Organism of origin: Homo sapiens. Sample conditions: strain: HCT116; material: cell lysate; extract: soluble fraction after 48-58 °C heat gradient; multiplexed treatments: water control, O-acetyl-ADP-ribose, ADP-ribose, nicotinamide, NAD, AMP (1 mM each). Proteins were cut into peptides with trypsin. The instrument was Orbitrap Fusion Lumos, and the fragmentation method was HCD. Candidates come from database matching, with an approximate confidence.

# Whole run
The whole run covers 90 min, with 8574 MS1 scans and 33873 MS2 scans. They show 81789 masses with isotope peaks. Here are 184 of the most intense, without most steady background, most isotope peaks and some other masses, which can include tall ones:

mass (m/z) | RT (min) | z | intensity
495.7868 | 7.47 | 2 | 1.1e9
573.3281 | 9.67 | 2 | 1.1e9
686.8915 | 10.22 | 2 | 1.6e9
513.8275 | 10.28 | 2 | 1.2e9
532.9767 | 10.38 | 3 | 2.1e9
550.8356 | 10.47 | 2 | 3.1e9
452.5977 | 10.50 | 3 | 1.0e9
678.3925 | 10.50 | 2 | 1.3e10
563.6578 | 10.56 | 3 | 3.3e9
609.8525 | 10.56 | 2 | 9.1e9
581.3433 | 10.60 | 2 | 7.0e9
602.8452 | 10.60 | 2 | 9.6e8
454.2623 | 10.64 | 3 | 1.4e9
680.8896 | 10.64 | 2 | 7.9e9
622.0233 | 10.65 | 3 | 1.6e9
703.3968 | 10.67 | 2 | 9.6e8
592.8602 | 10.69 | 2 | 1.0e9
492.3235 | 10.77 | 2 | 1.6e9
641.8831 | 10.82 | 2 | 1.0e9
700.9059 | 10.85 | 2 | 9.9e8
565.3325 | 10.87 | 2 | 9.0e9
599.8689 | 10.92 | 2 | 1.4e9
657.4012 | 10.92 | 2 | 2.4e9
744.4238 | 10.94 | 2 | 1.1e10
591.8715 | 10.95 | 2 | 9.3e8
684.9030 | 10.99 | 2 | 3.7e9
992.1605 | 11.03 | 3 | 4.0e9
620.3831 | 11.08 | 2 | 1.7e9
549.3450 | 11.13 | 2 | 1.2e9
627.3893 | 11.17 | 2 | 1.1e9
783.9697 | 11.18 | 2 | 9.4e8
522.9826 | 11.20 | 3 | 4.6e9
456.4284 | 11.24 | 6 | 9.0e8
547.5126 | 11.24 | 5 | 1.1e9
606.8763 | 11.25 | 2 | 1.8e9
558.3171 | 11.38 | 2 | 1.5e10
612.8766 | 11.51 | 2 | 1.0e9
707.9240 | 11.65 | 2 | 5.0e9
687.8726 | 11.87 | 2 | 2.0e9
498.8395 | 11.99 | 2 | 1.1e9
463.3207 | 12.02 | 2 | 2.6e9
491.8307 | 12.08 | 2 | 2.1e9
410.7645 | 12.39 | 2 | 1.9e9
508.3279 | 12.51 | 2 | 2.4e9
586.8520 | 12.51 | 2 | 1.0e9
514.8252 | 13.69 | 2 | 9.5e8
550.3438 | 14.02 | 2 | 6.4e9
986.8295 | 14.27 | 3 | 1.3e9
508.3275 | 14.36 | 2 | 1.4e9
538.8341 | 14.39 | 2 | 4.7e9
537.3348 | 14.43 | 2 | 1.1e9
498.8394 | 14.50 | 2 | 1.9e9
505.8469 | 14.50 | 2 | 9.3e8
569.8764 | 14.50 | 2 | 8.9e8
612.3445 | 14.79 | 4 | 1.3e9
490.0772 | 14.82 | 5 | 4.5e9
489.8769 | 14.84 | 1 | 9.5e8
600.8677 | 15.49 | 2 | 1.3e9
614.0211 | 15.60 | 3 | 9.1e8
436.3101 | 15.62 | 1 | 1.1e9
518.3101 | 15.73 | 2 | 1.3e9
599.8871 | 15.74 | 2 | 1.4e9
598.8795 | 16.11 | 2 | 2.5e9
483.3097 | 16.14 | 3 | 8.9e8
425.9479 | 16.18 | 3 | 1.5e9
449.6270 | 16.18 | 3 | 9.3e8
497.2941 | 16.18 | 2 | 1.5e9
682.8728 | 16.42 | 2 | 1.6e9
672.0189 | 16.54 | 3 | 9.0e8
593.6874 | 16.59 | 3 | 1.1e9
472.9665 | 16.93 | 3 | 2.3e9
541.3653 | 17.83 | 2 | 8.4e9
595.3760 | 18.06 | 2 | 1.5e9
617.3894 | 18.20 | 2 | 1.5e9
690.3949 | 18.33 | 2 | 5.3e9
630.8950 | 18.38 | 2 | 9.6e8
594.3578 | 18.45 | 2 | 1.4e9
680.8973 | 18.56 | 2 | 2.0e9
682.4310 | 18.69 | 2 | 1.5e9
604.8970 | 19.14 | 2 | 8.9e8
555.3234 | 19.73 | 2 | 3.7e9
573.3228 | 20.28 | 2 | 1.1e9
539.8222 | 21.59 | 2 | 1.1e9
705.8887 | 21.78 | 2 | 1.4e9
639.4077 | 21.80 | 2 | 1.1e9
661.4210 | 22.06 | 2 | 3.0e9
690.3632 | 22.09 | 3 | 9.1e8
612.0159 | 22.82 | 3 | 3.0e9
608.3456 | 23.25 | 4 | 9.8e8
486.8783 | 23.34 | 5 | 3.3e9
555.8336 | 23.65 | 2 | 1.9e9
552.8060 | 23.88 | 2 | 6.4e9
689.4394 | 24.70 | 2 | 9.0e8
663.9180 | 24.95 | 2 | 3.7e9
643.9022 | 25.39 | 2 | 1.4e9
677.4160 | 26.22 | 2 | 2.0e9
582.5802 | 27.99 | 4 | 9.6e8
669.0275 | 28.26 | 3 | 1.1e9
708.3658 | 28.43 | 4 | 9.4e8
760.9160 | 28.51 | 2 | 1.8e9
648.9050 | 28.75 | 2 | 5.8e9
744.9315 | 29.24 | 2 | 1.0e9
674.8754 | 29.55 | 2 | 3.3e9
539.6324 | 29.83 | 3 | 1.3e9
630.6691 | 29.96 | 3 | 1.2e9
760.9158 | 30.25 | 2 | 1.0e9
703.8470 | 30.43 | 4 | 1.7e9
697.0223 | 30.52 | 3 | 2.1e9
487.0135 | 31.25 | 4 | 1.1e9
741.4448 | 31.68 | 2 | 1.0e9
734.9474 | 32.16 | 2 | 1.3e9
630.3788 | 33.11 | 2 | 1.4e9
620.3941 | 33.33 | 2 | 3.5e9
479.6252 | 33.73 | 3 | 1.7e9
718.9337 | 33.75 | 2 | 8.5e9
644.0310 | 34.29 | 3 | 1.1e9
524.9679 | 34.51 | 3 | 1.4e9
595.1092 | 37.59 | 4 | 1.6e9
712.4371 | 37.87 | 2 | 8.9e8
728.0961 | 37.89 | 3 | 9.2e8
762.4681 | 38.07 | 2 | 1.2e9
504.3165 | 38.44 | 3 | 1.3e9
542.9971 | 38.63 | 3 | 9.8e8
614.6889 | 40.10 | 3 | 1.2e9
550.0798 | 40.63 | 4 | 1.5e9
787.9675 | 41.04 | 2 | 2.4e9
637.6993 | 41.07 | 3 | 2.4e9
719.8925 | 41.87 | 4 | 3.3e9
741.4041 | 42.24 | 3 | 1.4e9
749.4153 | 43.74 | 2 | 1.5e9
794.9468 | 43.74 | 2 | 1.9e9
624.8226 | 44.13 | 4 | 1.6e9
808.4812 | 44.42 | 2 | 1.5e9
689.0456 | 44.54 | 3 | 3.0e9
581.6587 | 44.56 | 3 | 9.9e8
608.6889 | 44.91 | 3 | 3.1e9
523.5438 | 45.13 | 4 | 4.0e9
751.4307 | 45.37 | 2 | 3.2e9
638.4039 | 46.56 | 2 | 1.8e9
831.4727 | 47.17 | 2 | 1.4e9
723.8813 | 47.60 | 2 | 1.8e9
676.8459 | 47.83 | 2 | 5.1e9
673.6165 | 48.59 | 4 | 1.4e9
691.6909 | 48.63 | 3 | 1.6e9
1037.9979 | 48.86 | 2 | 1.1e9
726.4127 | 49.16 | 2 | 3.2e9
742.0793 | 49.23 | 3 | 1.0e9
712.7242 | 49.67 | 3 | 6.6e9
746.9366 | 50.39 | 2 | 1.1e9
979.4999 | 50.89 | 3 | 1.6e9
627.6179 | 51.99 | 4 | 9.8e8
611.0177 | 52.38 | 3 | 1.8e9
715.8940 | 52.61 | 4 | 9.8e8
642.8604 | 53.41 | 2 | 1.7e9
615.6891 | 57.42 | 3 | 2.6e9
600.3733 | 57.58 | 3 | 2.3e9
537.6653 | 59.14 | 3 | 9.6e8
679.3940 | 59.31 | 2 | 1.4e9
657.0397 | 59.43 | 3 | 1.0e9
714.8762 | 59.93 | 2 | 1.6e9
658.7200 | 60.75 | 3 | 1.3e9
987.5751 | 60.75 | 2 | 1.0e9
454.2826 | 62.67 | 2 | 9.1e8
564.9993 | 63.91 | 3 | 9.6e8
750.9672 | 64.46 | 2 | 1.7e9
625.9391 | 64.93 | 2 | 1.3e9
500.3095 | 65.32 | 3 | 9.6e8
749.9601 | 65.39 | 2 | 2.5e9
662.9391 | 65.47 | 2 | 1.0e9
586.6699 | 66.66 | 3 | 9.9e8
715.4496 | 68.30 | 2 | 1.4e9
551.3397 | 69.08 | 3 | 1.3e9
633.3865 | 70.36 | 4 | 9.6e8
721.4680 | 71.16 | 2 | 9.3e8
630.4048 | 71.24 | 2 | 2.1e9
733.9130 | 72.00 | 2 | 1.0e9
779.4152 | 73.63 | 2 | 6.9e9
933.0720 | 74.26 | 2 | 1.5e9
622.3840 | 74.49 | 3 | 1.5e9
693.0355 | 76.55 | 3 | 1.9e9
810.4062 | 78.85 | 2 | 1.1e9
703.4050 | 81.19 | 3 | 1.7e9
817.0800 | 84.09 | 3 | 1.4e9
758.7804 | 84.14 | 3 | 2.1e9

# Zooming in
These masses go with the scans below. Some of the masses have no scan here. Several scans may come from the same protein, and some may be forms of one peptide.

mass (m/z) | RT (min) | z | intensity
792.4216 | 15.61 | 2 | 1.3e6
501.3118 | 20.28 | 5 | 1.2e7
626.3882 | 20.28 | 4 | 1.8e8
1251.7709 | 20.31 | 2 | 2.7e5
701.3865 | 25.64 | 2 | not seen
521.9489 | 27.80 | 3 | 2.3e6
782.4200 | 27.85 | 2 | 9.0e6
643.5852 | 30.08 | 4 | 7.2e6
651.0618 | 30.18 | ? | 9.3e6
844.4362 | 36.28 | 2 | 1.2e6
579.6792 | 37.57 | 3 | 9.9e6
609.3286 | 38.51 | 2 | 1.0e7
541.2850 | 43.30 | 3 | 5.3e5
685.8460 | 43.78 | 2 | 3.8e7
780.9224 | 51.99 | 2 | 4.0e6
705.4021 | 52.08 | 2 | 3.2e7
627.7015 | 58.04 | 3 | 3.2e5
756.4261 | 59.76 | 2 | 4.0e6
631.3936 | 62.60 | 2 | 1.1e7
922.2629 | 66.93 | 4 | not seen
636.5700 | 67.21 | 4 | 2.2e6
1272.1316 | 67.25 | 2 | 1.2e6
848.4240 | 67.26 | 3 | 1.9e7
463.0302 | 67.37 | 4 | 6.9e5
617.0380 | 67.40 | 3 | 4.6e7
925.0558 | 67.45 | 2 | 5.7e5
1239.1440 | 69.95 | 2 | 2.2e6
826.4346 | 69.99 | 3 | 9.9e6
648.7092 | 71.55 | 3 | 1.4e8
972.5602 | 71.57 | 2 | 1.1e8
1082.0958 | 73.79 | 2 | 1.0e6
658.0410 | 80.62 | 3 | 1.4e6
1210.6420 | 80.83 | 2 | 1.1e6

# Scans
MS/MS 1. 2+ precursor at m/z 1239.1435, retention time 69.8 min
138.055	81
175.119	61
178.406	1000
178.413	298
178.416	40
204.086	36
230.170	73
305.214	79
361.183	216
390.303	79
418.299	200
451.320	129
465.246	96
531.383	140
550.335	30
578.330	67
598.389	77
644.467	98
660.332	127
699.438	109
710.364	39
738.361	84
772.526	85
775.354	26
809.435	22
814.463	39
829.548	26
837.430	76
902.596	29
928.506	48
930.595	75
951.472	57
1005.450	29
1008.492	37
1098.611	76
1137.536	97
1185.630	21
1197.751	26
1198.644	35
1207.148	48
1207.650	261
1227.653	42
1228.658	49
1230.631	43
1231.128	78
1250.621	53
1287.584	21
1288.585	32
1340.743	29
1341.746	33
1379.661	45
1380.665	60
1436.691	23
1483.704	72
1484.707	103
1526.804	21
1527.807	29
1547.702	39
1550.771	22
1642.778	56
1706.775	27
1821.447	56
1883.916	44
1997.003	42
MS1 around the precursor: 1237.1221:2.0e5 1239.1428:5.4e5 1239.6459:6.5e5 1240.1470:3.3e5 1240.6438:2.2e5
Marked peaks: {"y1": 451.320, "y2": 598.389, "y3": 699.438, "y4": 814.463, "y5": 928.506, "y7": 1098.611, "y8": 1227.653, "y9": 1340.743, "y11": 1526.804, "b1": 465.246, "b2": 578.330, "b3": 738.361, "b4": 837.430, "b5": 951.472, "b6": 1008.492, "b7": 1137.536, "b8": 1250.621, "b9": 1379.661, "b10": 1436.691, "a2": 550.335, "a3": 710.364, "a4": 809.435, "precursor-NH3++": 1230.631, "intact tag": 305.214, "y8 isotope": 1228.658, "precursor-NH3++ isotope": 1231.128, "y9 isotope": 1341.746, "b9 isotope": 1380.665, "y11 isotope": 1527.807}
Suggested sequence: (+304.21)-C(+57.02)LC(+57.02)VNGEIEGLNDTFK(+304.21), strong
Source protein: Acidic leucine-rich nuclear phosphoprotein 32 family member E (ANP32E, Q9BTT0)

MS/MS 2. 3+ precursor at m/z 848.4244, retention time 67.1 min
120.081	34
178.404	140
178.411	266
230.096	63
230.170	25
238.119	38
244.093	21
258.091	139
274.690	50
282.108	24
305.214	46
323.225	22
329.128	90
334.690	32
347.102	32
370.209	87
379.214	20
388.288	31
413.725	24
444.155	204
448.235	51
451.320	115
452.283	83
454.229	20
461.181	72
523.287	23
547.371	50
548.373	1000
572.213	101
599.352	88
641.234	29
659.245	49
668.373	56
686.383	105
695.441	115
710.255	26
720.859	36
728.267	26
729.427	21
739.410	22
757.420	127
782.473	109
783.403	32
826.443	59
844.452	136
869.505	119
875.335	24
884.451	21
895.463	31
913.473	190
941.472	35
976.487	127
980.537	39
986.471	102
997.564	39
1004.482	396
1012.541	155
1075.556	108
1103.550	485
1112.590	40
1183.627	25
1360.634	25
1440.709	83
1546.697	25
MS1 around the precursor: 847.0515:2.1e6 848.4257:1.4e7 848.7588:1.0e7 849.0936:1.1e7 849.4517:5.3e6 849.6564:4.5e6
Marked peaks: {"y1": 451.320, "y2": 548.373, "y2++": 274.690, "y3": 695.441, "y4": 782.473, "y5": 869.505, "y6": 997.564, "y7": 1112.590, "y8": 1183.627, "y10": 1440.709, "y10++": 720.859, "b1": 452.283, "b2": 599.352, "b3": 686.383, "b4": 757.420, "b5": 844.452, "b6": 1004.482, "b7": 1103.550, "b9": 1360.634, "b11": 1546.697, "y6-NH3": 980.537, "b3-H2O": 668.373, "b4-H2O": 739.410, "b5-H2O": 826.443, "b6-H2O": 986.471, "a4": 729.427, "a6": 976.487, "a7": 1075.556, "int(PC(+57.02)-CO)": 230.096, "int(DQ)": 244.093, "int(PC(+57.02))": 258.091, "int(PC(+57.02)A)": 329.128, "int(C(+57.02)AD)": 347.102, "int(PC(+57.02)AD)": 444.155, "int(PC(+57.02)ADQ)": 572.213, "int(PC(+57.02)ADQS)": 659.245, "immonium F": 120.081, "intact tag": 305.214}
Suggested sequence: (+304.21)-FFSASC(+57.02)VPC(+57.02)ADQSSFPK(+304.21), very strong
Source protein: Serotransferrin (TF, Q29443, Bos taurus), a common contaminant

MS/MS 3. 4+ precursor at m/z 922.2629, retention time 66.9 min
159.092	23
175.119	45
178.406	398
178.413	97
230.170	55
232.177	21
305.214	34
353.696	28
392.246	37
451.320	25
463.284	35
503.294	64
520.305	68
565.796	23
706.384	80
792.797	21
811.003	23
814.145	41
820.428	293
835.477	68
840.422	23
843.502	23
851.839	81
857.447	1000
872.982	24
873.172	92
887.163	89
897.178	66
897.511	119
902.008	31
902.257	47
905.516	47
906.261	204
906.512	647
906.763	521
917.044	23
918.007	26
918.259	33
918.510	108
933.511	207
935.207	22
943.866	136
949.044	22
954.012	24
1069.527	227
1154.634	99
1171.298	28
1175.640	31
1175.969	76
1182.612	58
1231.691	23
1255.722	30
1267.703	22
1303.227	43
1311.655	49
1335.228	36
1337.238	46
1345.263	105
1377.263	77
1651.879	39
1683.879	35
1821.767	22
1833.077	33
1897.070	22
Marked peaks: {"y1": 175.119, "y4": 503.294, "y7": 857.447, "y9": 1069.527, "y10": 1182.612, "y11": 1311.655, "y13++": 954.012, "b1": 392.246, "b2": 463.284, "b3": 520.305, "b4": 706.384, "b5": 820.428, "b6": 933.511, "y7-NH3": 840.422, "a6": 905.516, "immonium W": 159.092, "intact tag": 305.214, "a6 isotope": 906.512}
Suggested sequence: (+304.21)-SAGWNIPMAK(+304.21)LYK(+304.21)ELPDPQESIQR selected as M+2, very strong
Source protein: Serotransferrin (TF, Q29443, Bos taurus), a common contaminant

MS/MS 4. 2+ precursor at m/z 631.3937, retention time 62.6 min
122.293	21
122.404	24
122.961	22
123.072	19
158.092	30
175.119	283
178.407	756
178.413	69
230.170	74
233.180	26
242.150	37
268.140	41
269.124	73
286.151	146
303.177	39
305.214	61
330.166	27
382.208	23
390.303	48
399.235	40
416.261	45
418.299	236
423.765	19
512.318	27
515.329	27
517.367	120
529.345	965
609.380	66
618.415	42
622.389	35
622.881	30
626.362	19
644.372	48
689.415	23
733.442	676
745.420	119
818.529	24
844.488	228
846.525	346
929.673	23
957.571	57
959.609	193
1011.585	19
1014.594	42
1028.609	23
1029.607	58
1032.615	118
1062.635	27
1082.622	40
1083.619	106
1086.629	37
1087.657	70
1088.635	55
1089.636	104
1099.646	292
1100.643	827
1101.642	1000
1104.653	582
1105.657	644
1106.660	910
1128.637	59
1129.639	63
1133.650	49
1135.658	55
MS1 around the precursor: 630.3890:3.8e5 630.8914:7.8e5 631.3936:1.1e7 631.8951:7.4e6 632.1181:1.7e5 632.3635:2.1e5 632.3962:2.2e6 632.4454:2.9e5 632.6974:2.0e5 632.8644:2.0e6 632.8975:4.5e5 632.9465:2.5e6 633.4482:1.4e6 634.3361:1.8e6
Marked peaks: {"y1": 175.119, "y2": 303.177, "y3": 416.261, "y4": 529.345, "y5": 644.372, "y6": 745.420, "y7": 844.488, "b1": 418.299, "b2": 517.367, "b3": 618.415, "b4": 733.442, "b5": 846.525, "b6": 959.609, "b7": 1087.657, "y1-NH3": 158.092, "y2-NH3": 286.151, "y3-NH3": 399.235, "y4-NH3": 512.318, "y5-H2O": 626.362, "a1": 390.303, "a5": 818.529, "precursor-H2O++": 622.389, "precursor-NH3++": 622.881, "int(TDL)": 330.166, "intact tag": 305.214}
Suggested sequence: (+304.21)-LVTDLLQR, very strong
Source protein: Inhibitor of nuclear factor kappa-B kinase-interacting protein (IKBIP, Q70UQ0)

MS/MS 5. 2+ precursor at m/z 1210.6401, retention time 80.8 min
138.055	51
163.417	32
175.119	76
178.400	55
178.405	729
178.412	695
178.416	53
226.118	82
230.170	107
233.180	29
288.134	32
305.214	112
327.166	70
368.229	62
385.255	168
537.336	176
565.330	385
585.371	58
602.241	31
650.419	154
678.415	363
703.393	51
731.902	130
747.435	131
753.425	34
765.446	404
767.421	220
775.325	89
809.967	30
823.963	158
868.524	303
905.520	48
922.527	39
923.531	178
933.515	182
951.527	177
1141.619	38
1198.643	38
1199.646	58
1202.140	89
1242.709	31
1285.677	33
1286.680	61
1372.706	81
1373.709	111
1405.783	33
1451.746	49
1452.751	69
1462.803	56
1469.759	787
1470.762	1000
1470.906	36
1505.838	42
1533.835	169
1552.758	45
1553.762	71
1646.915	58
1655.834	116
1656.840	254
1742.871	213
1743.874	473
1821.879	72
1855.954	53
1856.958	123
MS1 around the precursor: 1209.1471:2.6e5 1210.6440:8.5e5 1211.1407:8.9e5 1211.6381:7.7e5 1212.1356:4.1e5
Marked peaks: {"y1": 175.119, "y3": 385.255, "y5": 585.371, "y8": 868.524, "y11": 1141.619, "y12": 1198.643, "y13": 1285.677, "y14": 1372.706, "y15": 1469.759, "y16": 1655.834, "y17": 1742.871, "y18": 1855.954, "b2": 565.330, "b3": 678.415, "b4": 765.446, "b5": 951.527, "b12": 1552.758, "y3-NH3": 368.229, "y15-H2O": 1451.746, "b4-H2O": 747.435, "b5-H2O": 933.515, "a2": 537.336, "a3": 650.419, "a5": 923.531, "precursor-NH3++": 1202.140, "intact tag": 305.214, "y14 isotope": 1373.709, "y15-H2O isotope": 1452.751, "y15 isotope": 1470.762, "b12 isotope": 1553.762}
Suggested sequence: (+304.21)-PYISWPSSGGSEPSVTVPLR, very strong
Source protein: Serine/threonine-protein kinase MRCK beta (CDC42BPB, Q9Y5S2)

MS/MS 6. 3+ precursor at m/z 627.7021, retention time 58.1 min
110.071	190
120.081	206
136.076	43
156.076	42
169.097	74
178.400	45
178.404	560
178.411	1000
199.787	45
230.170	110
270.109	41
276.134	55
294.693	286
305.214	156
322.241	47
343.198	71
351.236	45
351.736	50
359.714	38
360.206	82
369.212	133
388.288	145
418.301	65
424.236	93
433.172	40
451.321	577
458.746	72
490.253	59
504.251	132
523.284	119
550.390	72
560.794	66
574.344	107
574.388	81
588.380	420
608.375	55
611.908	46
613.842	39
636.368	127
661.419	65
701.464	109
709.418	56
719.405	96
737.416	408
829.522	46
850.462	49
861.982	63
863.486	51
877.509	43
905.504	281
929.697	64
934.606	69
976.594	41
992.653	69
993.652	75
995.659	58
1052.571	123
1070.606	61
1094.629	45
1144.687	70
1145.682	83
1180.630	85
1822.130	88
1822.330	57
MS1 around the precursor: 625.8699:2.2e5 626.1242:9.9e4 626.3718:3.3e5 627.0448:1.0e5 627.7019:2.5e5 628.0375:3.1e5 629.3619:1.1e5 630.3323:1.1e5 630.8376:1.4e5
Marked peaks: {"y1": 451.321, "y2": 588.380, "y2++": 294.693, "y3": 701.464, "y3++": 351.236, "y4": 829.522, "y5": 976.594, "y7": 1144.687, "b1": 523.284, "b2": 636.368, "b3": 737.416, "b5": 905.504, "b6": 1052.571, "b7": 1180.630, "b3-H2O": 719.405, "a2": 608.375, "a3": 709.418, "a5": 877.509, "int(PA)": 169.097, "int(FQ)": 276.134, "immonium H": 110.071, "immonium F": 120.081, "intact tag": 305.214, "y7 isotope": 1145.682}
Suggested sequence: (+304.21)-W(+31.99)ITPAFQIHK(+304.21), strong
Source protein: Dual specificity protein phosphatase 12 (DUSP12, Q9UNI6)

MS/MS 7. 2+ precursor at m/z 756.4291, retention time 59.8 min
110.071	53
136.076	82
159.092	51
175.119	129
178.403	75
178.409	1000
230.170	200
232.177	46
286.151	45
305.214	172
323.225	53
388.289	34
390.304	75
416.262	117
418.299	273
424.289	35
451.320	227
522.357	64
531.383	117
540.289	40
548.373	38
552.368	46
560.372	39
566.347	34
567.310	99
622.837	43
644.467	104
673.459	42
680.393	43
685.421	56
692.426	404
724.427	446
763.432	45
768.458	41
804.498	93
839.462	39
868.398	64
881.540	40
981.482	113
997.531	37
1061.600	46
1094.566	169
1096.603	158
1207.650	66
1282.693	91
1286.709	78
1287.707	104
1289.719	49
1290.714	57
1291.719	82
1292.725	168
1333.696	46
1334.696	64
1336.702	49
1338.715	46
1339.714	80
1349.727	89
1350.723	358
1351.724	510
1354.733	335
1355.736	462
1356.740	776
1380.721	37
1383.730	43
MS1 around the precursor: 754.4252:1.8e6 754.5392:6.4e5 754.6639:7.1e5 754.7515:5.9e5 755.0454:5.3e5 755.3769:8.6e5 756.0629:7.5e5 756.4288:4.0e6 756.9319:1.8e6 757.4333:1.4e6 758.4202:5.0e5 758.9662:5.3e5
Marked peaks: {"y1": 175.119, "y3": 416.262, "y6": 868.398, "y7": 981.482, "y8": 1094.566, "b1": 418.299, "b2": 531.383, "b3": 644.467, "b4": 804.498, "b6": 1096.603, "y2-NH3": 286.151, "a1": 390.304, "immonium Y": 136.076, "intact tag": 305.214}
Suggested sequence: (+304.21)-LILC(+57.02)YEIQR, very strong
Source protein: Serine/threonine-protein kinase MRCK beta (CDC42BPB, Q9Y5S2)

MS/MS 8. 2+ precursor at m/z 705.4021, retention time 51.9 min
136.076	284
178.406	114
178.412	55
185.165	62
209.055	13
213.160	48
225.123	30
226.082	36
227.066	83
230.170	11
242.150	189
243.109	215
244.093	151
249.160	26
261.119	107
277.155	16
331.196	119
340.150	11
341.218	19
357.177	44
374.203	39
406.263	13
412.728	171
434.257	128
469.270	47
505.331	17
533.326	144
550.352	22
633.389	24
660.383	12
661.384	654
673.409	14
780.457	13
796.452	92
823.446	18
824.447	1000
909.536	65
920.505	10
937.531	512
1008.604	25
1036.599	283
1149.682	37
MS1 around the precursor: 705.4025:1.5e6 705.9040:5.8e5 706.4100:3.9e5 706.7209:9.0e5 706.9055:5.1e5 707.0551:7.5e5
Marked peaks: no assignments
Suggested sequence: unknown

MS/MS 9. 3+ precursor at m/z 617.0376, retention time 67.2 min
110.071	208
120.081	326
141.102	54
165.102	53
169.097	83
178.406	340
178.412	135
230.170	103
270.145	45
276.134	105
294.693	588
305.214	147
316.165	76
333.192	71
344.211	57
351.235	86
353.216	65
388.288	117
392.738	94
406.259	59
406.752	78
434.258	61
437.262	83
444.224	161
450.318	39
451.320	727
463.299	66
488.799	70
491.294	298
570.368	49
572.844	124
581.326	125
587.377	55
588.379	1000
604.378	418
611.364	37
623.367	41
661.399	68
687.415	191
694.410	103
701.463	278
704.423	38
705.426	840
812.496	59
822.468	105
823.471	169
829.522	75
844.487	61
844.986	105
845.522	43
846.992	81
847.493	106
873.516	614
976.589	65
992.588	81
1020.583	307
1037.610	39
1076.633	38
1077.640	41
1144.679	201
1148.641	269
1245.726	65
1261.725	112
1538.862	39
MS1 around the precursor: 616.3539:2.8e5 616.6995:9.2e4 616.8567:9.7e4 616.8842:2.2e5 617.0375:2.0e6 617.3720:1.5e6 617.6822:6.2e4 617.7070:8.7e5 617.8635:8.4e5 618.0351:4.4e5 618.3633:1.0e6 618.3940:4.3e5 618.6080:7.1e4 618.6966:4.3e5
Compared with scan 6, this peptide measures about 31.99 Da lighter. The peaks in common include that scan's y1, y2, y2++, y3, y3++, y4, y5 and y7. Moved by the same mass: scan 6's b1 to 491.294, b2 to 604.378, b3 to 705.426, b5 to 873.516, b6 to 1020.583.
Marked peaks: {"y1": 451.320, "y2": 588.379, "y2++": 294.693, "y3": 701.463, "y3++": 351.235, "y4": 829.522, "y5": 976.589, "y5++": 488.799, "y7": 1144.679, "y7++": 572.844, "y8": 1245.726, "y8++": 623.367, "b1": 491.294, "b2": 604.378, "b3": 705.426, "b5": 873.516, "b6": 1020.583, "b7": 1148.641, "b8": 1261.725, "y2-H2O": 570.368, "y4-NH3": 812.496, "y4-NH3++": 406.752, "b3-H2O": 687.415, "a1": 463.299, "a5": 845.522, "a6": 992.588, "precursor-NH3+++": 611.364, "int(PA-CO)": 141.102, "int(PA)": 169.097, "int(TPA)": 270.145, "int(FQ)": 276.134, "int(PAF)": 316.165, "int(PAFQ)": 444.224, "immonium H": 110.071, "immonium F": 120.081, "intact tag": 305.214}
Suggested sequence: (+304.21)-WITPAFQIHK(+304.21), very strong
Source protein: Dual specificity protein phosphatase 12 (DUSP12, Q9UNI6)

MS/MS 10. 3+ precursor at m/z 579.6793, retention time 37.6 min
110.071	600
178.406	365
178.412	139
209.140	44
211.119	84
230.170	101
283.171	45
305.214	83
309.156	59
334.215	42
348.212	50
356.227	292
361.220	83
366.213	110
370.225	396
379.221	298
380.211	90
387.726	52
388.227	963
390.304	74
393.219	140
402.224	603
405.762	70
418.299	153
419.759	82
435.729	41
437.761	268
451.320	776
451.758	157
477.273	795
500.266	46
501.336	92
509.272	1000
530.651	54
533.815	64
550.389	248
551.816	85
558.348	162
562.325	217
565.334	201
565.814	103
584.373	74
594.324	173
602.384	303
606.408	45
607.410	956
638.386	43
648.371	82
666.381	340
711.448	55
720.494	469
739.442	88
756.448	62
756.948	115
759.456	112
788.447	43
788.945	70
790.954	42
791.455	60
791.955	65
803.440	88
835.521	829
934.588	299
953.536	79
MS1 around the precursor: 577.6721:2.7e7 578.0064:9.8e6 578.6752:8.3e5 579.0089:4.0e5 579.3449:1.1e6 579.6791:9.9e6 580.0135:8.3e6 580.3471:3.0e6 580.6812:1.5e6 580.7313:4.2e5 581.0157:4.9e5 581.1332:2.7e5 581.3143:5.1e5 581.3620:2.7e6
Marked peaks: {"y1": 451.320, "y2": 550.389, "y3": 607.410, "y4": 720.494, "y5": 835.521, "y6": 934.588, "b1": 418.299, "b2": 565.334, "b3": 666.381, "b4": 803.440, "b4++": 402.224, "b5++": 451.758, "b6++": 509.272, "b7++": 565.814, "b8++": 594.324, "b2-CH4SO": 501.336, "b3-CH4SO": 602.384, "b3-H2O": 648.371, "b4-CH4SO": 739.442, "b4-H2O++": 393.219, "b6-CH4SO": 953.536, "b6-H2O++": 500.266, "a1": 390.304, "a3": 638.386, "precursor-CH4SO+++": 558.348, "immonium H": 110.071, "intact tag": 305.214}
Suggested sequence: (+304.21)-LM(+15.99)THVDLGVK(+304.21), very strong
Source protein: Chaperone Ric-8B (RIC8B, Q9NVN3)

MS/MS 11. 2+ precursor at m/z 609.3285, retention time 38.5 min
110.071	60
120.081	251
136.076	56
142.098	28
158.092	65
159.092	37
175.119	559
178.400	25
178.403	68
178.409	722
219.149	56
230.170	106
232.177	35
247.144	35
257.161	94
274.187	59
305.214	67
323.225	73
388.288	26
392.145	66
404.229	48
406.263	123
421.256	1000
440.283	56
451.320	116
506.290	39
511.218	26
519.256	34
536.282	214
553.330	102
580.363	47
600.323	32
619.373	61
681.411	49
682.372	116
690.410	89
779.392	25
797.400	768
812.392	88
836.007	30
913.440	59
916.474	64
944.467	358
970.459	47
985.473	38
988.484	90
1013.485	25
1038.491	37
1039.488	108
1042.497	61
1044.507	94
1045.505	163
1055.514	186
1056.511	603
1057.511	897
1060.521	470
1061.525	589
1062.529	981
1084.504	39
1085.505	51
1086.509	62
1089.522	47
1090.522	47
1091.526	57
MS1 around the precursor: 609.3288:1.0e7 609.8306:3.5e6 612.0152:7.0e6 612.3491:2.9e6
Marked peaks: {"y1": 175.119, "y2": 274.187, "y3": 421.256, "y4": 536.282, "y6": 812.392, "b1": 406.263, "b2": 553.330, "b3": 682.372, "b4": 797.400, "b5": 944.467, "y1-NH3": 158.092, "y2-NH3": 257.161, "y3-NH3": 404.229, "y4-NH3": 519.256, "b4-H2O": 779.392, "a5": 916.474, "precursor-H2O++": 600.323, "int(FED)": 392.145, "immonium F": 120.081, "intact tag": 305.214}
Suggested sequence: (+304.21)-TFEDFVR, very strong
Source protein: Acetyl-CoA carboxylase 1 (ACACA, Q13085)

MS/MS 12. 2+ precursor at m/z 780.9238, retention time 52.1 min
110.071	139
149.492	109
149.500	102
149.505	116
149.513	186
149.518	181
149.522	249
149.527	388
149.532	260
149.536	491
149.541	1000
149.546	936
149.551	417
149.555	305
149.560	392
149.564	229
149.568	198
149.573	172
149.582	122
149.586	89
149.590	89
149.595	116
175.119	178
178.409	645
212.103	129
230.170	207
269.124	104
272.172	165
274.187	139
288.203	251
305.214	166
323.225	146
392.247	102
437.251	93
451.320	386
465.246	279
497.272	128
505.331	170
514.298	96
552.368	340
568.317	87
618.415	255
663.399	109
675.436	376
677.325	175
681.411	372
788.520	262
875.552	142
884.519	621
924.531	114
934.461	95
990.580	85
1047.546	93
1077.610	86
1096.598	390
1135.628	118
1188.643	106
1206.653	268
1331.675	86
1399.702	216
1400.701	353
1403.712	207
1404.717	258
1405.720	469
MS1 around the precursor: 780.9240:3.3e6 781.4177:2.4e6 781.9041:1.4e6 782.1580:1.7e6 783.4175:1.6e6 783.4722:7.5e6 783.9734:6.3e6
Marked peaks: {"y1": 175.119, "y2": 288.203, "y4": 514.298, "y8": 884.519, "y10": 1096.598, "b1": 465.246, "b3": 677.325, "b6": 934.461, "b7": 1047.546, "y4-NH3": 497.272, "a1": 437.251, "intact tag": 305.214}
Suggested sequence: (+304.21)-C(+57.02)PDGISIPELR, very strong
Source protein: BTB/POZ domain-containing protein 10 (BTBD10, Q9BSF8)

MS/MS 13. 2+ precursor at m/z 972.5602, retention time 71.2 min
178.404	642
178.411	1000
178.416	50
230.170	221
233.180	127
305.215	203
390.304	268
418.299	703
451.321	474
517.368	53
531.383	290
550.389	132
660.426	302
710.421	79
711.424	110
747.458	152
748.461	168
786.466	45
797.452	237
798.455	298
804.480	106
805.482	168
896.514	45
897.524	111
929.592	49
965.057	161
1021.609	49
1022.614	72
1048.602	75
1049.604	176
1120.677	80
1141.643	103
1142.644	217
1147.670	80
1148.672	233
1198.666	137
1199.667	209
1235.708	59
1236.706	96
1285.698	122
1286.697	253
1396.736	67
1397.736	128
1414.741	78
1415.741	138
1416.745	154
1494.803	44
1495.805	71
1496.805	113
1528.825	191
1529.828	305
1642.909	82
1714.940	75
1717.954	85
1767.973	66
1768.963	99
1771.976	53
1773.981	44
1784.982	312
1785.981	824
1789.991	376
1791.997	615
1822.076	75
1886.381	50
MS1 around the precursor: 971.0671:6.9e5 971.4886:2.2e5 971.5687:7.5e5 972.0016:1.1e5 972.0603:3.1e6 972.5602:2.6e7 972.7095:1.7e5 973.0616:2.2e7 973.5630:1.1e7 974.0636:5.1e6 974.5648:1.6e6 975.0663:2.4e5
Marked peaks: {"y1": 451.321, "y2": 550.389, "y3": 710.421, "y4": 797.452, "y5": 896.514, "b1": 418.299, "b2": 531.383, "b3": 660.426, "b4": 747.458, "b5": 804.480, "b7": 1048.602, "b8": 1147.670, "b5-H2O": 786.466, "a1": 390.304, "intact tag": 305.215}
Suggested sequence: (+304.21)-ILESGPFVSC(+57.02)VK(+304.21), very strong
Source protein: Serotransferrin (TF, Q29443, Bos taurus), a common contaminant

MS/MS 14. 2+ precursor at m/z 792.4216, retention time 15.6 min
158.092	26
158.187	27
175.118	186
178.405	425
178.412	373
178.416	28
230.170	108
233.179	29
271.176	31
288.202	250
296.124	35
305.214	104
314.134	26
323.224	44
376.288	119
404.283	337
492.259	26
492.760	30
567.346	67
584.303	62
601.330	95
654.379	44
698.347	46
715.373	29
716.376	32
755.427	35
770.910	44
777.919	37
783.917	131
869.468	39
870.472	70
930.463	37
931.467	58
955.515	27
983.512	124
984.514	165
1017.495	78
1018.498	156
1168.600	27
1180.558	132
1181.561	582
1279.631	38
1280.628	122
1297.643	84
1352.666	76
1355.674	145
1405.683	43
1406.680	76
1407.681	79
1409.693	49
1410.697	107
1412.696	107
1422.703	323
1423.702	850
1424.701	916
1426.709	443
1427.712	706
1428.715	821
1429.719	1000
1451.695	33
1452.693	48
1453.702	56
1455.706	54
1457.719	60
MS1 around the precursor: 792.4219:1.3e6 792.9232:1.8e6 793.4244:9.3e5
Marked peaks: {"y1": 175.118, "y2": 288.202, "y5": 601.330, "y6": 715.373, "y8": 930.463, "y9": 1017.495, "y10": 1180.558, "b1": 404.283, "b2": 567.346, "b3": 654.379, "b4": 755.427, "b5": 869.468, "b6": 983.512, "y1-NH3": 158.092, "y2-NH3": 271.176, "y5-NH3": 584.303, "y6-NH3": 698.347, "a1": 376.288, "a6": 955.515, "intact tag": 305.214}
Suggested sequence: (+304.21)-VYSTNNPSELR, very strong
Source protein: COP9 signalosome complex subunit 3 (COPS3, Q9UNS2)

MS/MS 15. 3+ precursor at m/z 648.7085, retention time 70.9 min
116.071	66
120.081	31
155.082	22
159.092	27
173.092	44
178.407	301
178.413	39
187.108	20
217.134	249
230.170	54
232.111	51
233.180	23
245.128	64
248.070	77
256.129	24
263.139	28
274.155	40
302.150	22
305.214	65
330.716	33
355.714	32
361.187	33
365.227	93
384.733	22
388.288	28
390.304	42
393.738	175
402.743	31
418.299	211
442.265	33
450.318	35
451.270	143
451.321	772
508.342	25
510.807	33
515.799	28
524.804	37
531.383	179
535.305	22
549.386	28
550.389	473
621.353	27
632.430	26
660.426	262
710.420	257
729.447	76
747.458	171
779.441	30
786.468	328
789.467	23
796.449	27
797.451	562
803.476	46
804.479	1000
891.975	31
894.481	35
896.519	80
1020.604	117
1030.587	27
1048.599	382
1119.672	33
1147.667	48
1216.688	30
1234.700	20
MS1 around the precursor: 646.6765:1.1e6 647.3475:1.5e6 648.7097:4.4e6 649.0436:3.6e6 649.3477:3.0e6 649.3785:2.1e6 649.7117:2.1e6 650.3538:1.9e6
Same neutral mass as scan 13, at another charge and at about the same time. The peaks in common include that scan's b5, b7, b8, y1, y2, y3, y4 and y5.
Marked peaks: {"y1": 451.321, "y2": 550.389, "y3": 710.420, "y3++": 355.714, "y4": 797.451, "y5": 896.519, "b1": 418.299, "b2": 531.383, "b3": 660.426, "b4": 747.458, "b5": 804.479, "b7": 1048.599, "b8": 1147.667, "b9": 1234.700, "y4-H2O": 779.441, "b4-H2O": 729.447, "b5-H2O": 786.468, "b7-H2O": 1030.587, "b9-H2O": 1216.688, "a1": 390.304, "a3": 632.430, "a7": 1020.604, "a8": 1119.672, "int(GP)": 155.082, "int(VS)": 187.108, "int(PF-CO)": 217.134, "int(PF)": 245.128, "int(SC(+57.02))": 248.070, "int(GPF)": 302.150, "immonium F": 120.081, "intact tag": 305.214}
Suggested sequence: (+304.21)-ILESGPFVSC(+57.02)VK(+304.21), very strong
Source protein: Serotransferrin (TF, Q29443, Bos taurus), a common contaminant

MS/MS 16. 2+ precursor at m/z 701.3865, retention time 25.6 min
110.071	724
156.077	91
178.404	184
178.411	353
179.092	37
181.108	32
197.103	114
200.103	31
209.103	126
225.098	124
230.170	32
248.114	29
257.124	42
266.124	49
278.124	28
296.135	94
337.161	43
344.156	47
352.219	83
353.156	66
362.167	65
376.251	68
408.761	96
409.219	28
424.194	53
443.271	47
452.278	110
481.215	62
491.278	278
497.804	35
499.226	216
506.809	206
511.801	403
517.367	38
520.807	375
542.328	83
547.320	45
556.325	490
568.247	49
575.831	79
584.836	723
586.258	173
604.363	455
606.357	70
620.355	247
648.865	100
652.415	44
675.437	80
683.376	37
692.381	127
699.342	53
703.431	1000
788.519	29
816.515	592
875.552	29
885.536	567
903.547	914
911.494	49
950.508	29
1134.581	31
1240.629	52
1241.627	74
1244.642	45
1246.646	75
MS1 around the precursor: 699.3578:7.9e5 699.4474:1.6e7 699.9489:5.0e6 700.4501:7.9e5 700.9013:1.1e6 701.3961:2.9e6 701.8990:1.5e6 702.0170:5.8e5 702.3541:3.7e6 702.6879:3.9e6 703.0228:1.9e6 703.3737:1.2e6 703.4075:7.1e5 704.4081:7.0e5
Marked peaks: {"y5": 362.167, "y6": 499.226, "y7": 586.258, "y8": 699.342, "y10": 911.494, "b1": 376.251, "b2": 491.278, "b3": 604.363, "b4": 703.431, "b5": 816.515, "b6": 903.547, "b7++": 520.807, "b8++": 556.325, "b9++": 584.836, "b10++": 620.355, "b11++": 648.865, "y5-H2O": 344.156, "y6-H2O": 481.215, "y7-H2O": 568.247, "b6-H2O": 885.536, "b7-H2O++": 511.801, "b8-H2O++": 547.320, "b9-H2O++": 575.831, "a4": 675.437, "a5": 788.519, "a6": 875.552, "precursor-H2O++": 692.381, "int(HA-CO)": 181.108, "int(SH-CO)": 197.103, "int(AGA)": 200.103, "int(HA)": 209.103, "int(SH)": 225.098, "int(AGAG)": 257.124, "int(HAG)": 266.124, "int(SHA-H2O)": 278.124, "int(SHA)": 296.135, "int(HAGA)": 337.161, "int(SHAG)": 353.156, "int(ISHA)": 409.219, "immonium H": 110.071}
Suggested sequence: (+304.21)-ADLVISHAGAGS, very strong
Source protein: UDP-N-acetylglucosamine transferase subunit ALG13 (ALG13, Q9NP73)

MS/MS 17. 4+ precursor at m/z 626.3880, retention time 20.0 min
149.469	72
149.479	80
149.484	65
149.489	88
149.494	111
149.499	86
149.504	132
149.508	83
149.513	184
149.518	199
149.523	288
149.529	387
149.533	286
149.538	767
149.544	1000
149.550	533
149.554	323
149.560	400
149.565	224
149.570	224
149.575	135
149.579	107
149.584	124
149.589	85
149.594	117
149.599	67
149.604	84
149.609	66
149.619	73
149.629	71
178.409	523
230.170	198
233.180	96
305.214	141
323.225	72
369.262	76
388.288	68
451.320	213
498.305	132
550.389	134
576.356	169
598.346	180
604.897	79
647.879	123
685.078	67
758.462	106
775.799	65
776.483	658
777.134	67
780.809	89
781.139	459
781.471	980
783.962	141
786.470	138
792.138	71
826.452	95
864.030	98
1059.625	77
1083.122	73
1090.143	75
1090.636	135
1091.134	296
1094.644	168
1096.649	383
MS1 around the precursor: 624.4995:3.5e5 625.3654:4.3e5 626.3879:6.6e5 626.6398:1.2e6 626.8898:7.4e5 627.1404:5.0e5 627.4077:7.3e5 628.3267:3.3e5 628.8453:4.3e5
Marked peaks: {"y1": 451.320, "y2": 550.389, "y4": 776.483, "y5++": 604.897, "b1++": 369.262, "b3++": 498.305, "b5++": 598.346, "b6++": 647.879, "b7++": 864.030, "b7+++": 576.356, "intact tag": 305.214}
Suggested sequence: (+304.21)-K(+304.21)EEAEVK(+304.21)PEVK(+304.21), very strong
Source protein: Eukaryotic translation initiation factor 3 subunit J (EIF3J, O75822)

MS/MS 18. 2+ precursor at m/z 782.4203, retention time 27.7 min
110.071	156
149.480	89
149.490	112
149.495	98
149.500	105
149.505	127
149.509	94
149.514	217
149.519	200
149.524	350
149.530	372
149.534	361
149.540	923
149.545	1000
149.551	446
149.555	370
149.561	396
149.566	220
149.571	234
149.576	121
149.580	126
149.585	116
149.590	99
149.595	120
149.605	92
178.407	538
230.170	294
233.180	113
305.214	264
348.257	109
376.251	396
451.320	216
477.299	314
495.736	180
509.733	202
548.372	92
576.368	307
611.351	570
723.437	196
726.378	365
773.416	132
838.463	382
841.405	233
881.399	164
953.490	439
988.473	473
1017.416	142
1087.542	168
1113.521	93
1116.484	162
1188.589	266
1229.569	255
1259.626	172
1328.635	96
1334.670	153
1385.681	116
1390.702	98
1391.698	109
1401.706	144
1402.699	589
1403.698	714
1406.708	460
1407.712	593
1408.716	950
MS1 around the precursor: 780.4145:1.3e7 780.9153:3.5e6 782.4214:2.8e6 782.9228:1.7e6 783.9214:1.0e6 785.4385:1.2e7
Marked peaks: {"y1": 451.320, "y2": 611.351, "y3": 726.378, "y4": 841.405, "y5": 988.473, "y6": 1087.542, "y7": 1188.589, "b1": 376.251, "b2": 477.299, "b3": 576.368, "b4": 723.437, "b5": 838.463, "b6": 953.490, "b7": 1113.521, "a1": 348.257, "a3": 548.372, "precursor-H2O++": 773.416, "intact tag": 305.214}
Suggested sequence: (+304.21)-ATVFDDC(+57.02)K(+304.21), very strong
Source protein: Syntaxin-binding protein 3 (STXBP3, O00186)

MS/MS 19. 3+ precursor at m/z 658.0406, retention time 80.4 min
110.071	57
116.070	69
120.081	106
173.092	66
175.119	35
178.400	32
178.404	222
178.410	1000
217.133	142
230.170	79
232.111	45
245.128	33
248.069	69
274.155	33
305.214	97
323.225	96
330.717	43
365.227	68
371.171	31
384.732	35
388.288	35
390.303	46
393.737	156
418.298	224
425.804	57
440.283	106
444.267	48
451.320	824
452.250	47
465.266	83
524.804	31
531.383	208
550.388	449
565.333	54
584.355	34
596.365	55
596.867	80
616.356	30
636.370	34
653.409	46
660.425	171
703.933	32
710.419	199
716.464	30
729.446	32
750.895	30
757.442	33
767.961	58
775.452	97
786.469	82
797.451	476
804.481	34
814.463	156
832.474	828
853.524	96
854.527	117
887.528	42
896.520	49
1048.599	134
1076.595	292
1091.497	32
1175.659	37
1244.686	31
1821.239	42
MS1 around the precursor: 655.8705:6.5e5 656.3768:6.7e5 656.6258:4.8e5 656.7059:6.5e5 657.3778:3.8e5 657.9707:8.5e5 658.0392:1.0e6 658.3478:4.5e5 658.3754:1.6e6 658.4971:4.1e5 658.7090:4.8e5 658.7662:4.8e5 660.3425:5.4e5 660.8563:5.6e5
Against scan 13, the neutral mass is about 27.99 Da heavier. Shared peaks include scan 13's b1, b2, b3, y1, y2, y3, y4 and y5. Shifted by that mass: that scan's b4 to 775.452, b5 to 832.474, b7 to 1076.595, b8 to 1175.659.
Marked peaks: {"y1": 451.320, "y2": 550.388, "y3": 710.419, "y4": 797.451, "y5": 896.520, "b1": 418.298, "b2": 531.383, "b3": 660.425, "b4": 775.452, "b5": 832.474, "b7": 1076.595, "b8": 1175.659, "b4-H2O": 757.442, "b5-H2O": 814.463, "b9-H2O": 1244.686, "a1": 390.303, "a5": 804.481, "a7": 1048.599, "int(PF-CO)": 217.133, "int(PF)": 245.128, "int(SC(+57.02))": 248.069, "immonium F": 120.081, "intact tag": 305.214}
Suggested sequence: (+304.21)-ILES(+27.99)GPFVSC(+57.02)VK(+304.21), strong
Source protein: Serotransferrin (TF, Q29443, Bos taurus), a common contaminant

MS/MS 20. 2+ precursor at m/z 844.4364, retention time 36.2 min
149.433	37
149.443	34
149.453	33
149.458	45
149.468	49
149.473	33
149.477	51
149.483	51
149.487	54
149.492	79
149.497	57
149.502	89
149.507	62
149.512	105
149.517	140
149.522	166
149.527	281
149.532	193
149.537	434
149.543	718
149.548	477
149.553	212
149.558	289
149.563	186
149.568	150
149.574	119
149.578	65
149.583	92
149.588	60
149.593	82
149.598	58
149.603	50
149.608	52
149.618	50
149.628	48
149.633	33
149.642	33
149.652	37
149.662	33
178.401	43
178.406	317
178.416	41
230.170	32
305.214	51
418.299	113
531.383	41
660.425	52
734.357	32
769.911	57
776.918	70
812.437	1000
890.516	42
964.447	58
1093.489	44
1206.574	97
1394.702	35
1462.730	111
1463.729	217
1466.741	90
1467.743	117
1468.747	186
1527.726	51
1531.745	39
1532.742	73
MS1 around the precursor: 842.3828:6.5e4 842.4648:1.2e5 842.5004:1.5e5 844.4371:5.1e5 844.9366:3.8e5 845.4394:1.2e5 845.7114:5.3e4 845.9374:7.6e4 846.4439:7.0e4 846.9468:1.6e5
Marked peaks: {"b1": 418.299, "b2": 531.383, "b3": 660.425, "b5": 890.516, "y6-CH4SO": 734.357, "y8-CH4SO": 964.447, "y9-CH4SO": 1093.489, "y10-CH4SO": 1206.574, "precursor-CH4SO++": 812.437, "intact tag": 305.214}
Suggested sequence: (+304.21)-LLETESFQM(+15.99)NR, strong
Source protein: Acetyl-CoA carboxylase 1 (ACACA, Q13085)

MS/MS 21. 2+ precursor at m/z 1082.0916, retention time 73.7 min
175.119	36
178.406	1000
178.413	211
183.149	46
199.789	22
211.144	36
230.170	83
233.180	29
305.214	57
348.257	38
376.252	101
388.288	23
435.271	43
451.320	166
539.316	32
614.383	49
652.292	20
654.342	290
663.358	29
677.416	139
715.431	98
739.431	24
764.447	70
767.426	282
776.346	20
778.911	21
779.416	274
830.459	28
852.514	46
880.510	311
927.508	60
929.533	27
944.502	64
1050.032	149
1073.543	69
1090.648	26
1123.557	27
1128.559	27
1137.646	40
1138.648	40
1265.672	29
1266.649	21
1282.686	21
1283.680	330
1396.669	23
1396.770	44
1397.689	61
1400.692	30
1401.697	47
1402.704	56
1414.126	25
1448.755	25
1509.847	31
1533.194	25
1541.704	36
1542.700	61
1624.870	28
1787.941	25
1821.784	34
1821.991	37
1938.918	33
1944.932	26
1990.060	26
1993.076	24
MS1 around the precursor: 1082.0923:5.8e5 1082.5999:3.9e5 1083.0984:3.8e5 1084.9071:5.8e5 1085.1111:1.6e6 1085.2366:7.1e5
Marked peaks: {"y1": 451.320, "y2": 614.383, "y3": 715.431, "y4": 830.459, "y5": 944.502, "y6": 1073.543, "y8": 1283.680, "y9": 1396.770, "y10": 1509.847, "y11": 1624.870, "y12": 1787.941, "b1": 376.252, "b2": 539.316, "b3": 654.342, "b4": 767.426, "b5": 880.510, "b7": 1090.648, "b10": 1448.755, "y8-H2O": 1265.672, "y8-NH3": 1266.649, "a1": 348.257, "a4": 739.431, "a5": 852.514, "intact tag": 305.214}
Suggested sequence: (+304.21)-AYDLLPIENDTYK(+304.21), very strong
Source protein: Syntaxin-binding protein 3 (STXBP3, O00186)

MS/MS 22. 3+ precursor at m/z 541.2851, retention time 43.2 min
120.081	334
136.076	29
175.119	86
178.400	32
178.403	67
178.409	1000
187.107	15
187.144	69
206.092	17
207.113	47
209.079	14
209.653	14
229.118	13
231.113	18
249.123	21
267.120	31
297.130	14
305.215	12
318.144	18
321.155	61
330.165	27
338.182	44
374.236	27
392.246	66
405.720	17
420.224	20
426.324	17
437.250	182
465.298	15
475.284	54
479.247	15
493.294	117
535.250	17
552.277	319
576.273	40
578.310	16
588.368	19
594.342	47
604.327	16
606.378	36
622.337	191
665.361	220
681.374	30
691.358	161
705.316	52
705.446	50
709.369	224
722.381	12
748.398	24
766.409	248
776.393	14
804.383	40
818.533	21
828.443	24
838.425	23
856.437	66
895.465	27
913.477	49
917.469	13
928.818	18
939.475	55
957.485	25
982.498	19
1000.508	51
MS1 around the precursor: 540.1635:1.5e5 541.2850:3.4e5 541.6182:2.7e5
Marked peaks: {"y1": 175.119, "y2": 338.182, "y3": 437.250, "y4": 552.277, "y5": 665.361, "y6": 766.409, "y7": 913.477, "y8": 1000.508, "b1": 392.246, "b2": 493.294, "b3": 622.337, "b4": 709.369, "b5": 856.437, "b6": 957.485, "y2-NH3": 321.155, "y3-NH3": 420.224, "y4-NH3": 535.250, "y6-H2O": 748.398, "y7-H2O": 895.465, "y8-H2O": 982.498, "b2-H2O": 475.284, "b3-H2O": 604.327, "b4-H2O": 691.358, "b5-H2O": 838.425, "b6-H2O": 939.475, "a2": 465.298, "a3": 594.342, "a4": 681.374, "a5": 828.443, "int(LD)": 229.118, "int(FT-H2O)": 231.113, "int(FT)": 249.123, "int(TLD)": 330.165, "immonium F": 120.081, "immonium Y": 136.076, "intact tag": 305.215}
Suggested sequence: (+304.21)-STESFTLDVYR, very strong
Source protein: UDP-N-acetylglucosamine transferase subunit ALG13 (ALG13, Q9NP73)

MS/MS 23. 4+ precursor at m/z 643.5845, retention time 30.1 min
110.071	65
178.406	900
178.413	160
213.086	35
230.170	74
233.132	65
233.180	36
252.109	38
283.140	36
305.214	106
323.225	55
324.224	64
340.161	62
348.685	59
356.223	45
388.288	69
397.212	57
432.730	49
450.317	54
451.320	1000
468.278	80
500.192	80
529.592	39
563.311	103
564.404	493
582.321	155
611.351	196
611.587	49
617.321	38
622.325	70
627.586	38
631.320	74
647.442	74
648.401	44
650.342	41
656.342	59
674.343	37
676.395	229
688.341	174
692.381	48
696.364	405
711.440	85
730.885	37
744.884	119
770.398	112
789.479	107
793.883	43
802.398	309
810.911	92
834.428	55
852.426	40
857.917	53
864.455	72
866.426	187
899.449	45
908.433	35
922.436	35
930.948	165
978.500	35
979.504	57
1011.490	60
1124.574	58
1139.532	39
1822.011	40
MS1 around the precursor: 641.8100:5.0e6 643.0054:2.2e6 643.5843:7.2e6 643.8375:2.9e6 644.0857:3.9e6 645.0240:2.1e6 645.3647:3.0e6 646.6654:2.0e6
Marked peaks: {"y1": 451.320, "y2": 564.404, "y3": 711.440, "y3++": 356.223, "b1": 468.278, "b2": 582.321, "b3": 696.364, "b5": 864.455, "b6": 1011.490, "b7": 1124.574, "b8++": 631.320, "b9++": 688.341, "b10++": 744.884, "b11++": 802.398, "b12++": 866.426, "b13++": 930.948, "y3-CH4SO": 647.442, "y3-CH4SO++": 324.224, "b11-NH3++": 793.883, "b12-NH3++": 857.917, "b13-NH3++": 922.436, "precursor-CH4SO++++": 627.586, "int(HN)": 252.109, "int(NPA)": 283.140, "immonium H": 110.071, "intact tag": 305.214}
Suggested sequence: (+304.21)-YNNPAM(+15.99)LHNIDQEM(+15.99)LK(+304.21), very strong
Source protein: COP9 signalosome complex subunit 3 (COPS3, Q9UNS2)

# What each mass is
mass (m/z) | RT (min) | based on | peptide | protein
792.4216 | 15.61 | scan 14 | (+304.21)-VYSTNNPSELR | COPS3
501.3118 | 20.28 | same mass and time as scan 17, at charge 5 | (+304.21)-K(+304.21)EEAEVK(+304.21)PEVK(+304.21) | EIF3J
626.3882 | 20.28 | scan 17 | (+304.21)-K(+304.21)EEAEVK(+304.21)PEVK(+304.21) | EIF3J
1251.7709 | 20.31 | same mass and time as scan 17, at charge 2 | (+304.21)-K(+304.21)EEAEVK(+304.21)PEVK(+304.21) | EIF3J
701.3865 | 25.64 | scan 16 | (+304.21)-ADLVISHAGAGS | ALG13
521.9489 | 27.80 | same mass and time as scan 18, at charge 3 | (+304.21)-ATVFDDC(+57.02)K(+304.21) | STXBP3
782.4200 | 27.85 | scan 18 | (+304.21)-ATVFDDC(+57.02)K(+304.21) | STXBP3
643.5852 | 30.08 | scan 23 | (+304.21)-YNNPAM(+15.99)LHNIDQEM(+15.99)LK(+304.21) | COPS3
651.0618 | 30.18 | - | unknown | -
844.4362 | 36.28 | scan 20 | (+304.21)-LLETESFQM(+15.99)NR | ACACA
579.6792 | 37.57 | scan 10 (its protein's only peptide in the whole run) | (+304.21)-LM(+15.99)THVDLGVK(+304.21) | RIC8B (rests on one peptide)
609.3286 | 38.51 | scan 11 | (+304.21)-TFEDFVR | ACACA
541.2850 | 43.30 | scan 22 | (+304.21)-STESFTLDVYR | ALG13
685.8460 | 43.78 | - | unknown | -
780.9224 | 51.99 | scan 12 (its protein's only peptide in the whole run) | (+304.21)-C(+57.02)PDGISIPELR | BTBD10 (rests on one peptide)
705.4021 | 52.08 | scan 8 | unknown | -
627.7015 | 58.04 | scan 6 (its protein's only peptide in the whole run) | (+304.21)-W(+31.99)ITPAFQIHK(+304.21) | DUSP12 (rests on one peptide)
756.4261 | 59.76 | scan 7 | (+304.21)-LILC(+57.02)YEIQR | CDC42BPB
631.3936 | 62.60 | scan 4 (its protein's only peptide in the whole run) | (+304.21)-LVTDLLQR | IKBIP (rests on one peptide)
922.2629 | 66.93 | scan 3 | (+304.21)-SAGWNIPMAK(+304.21)LYK(+304.21)ELPDPQESIQR selected as M+2 | TF of Bos taurus, a contaminant
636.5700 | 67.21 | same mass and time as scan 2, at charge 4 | (+304.21)-FFSASC(+57.02)VPC(+57.02)ADQSSFPK(+304.21) | TF of Bos taurus, a contaminant
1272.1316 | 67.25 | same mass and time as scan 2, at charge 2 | (+304.21)-FFSASC(+57.02)VPC(+57.02)ADQSSFPK(+304.21) | TF of Bos taurus, a contaminant
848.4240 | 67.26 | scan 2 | (+304.21)-FFSASC(+57.02)VPC(+57.02)ADQSSFPK(+304.21) | TF of Bos taurus, a contaminant
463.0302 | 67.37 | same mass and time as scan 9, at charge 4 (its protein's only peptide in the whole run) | (+304.21)-WITPAFQIHK(+304.21) | DUSP12 (rests on one peptide)
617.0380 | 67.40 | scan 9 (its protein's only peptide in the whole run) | (+304.21)-WITPAFQIHK(+304.21) | DUSP12 (rests on one peptide)
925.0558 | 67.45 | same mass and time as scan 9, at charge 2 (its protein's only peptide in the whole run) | (+304.21)-WITPAFQIHK(+304.21) | DUSP12 (rests on one peptide)
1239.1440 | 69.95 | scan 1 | (+304.21)-C(+57.02)LC(+57.02)VNGEIEGLNDTFK(+304.21) | ANP32E
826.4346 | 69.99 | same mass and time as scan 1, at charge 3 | (+304.21)-C(+57.02)LC(+57.02)VNGEIEGLNDTFK(+304.21) | ANP32E
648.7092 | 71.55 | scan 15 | (+304.21)-ILESGPFVSC(+57.02)VK(+304.21) | TF of Bos taurus, a contaminant
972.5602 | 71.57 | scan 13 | (+304.21)-ILESGPFVSC(+57.02)VK(+304.21) | TF of Bos taurus, a contaminant
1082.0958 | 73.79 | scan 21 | (+304.21)-AYDLLPIENDTYK(+304.21) | STXBP3
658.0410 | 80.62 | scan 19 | (+304.21)-ILES(+27.99)GPFVSC(+57.02)VK(+304.21) | TF of Bos taurus, a contaminant
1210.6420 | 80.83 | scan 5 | (+304.21)-PYISWPSSGGSEPSVTVPLR | CDC42BPB

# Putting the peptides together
- Scans 2, 3, 13, 15 and 19: 3 peptides of Serotransferrin (TF, Q29443, Bos taurus), a common contaminant. These scans cover residues 48-59, 143-166 and 171-187 of its 704 residues.
- Scans 5 and 7: 2 peptides of Serine/threonine-protein kinase MRCK beta (CDC42BPB, Q9Y5S2). These scans cover residues 1351-1359 and 1637-1656 of its 1711 residues.
- Scans 11 and 20: 2 peptides of Acetyl-CoA carboxylase 1 (ACACA, Q13085). These scans cover residues 597-607 and 1241-1247 of its 2346 residues.
- Scans 14 and 23: 2 peptides of COP9 signalosome complex subunit 3 (COPS3, Q9UNS2). These scans cover residues 266-276 and 367-382 of its 423 residues.
- Scans 16 and 22: 2 peptides of UDP-N-acetylglucosamine transferase subunit ALG13 (ALG13, Q9NP73). These scans cover residues 52-62 and 74-85 of its 1137 residues.
- Scans 18 and 21: 2 peptides of Syntaxin-binding protein 3 (STXBP3, O00186). These scans cover residues 20-27 and 258-270 of its 592 residues.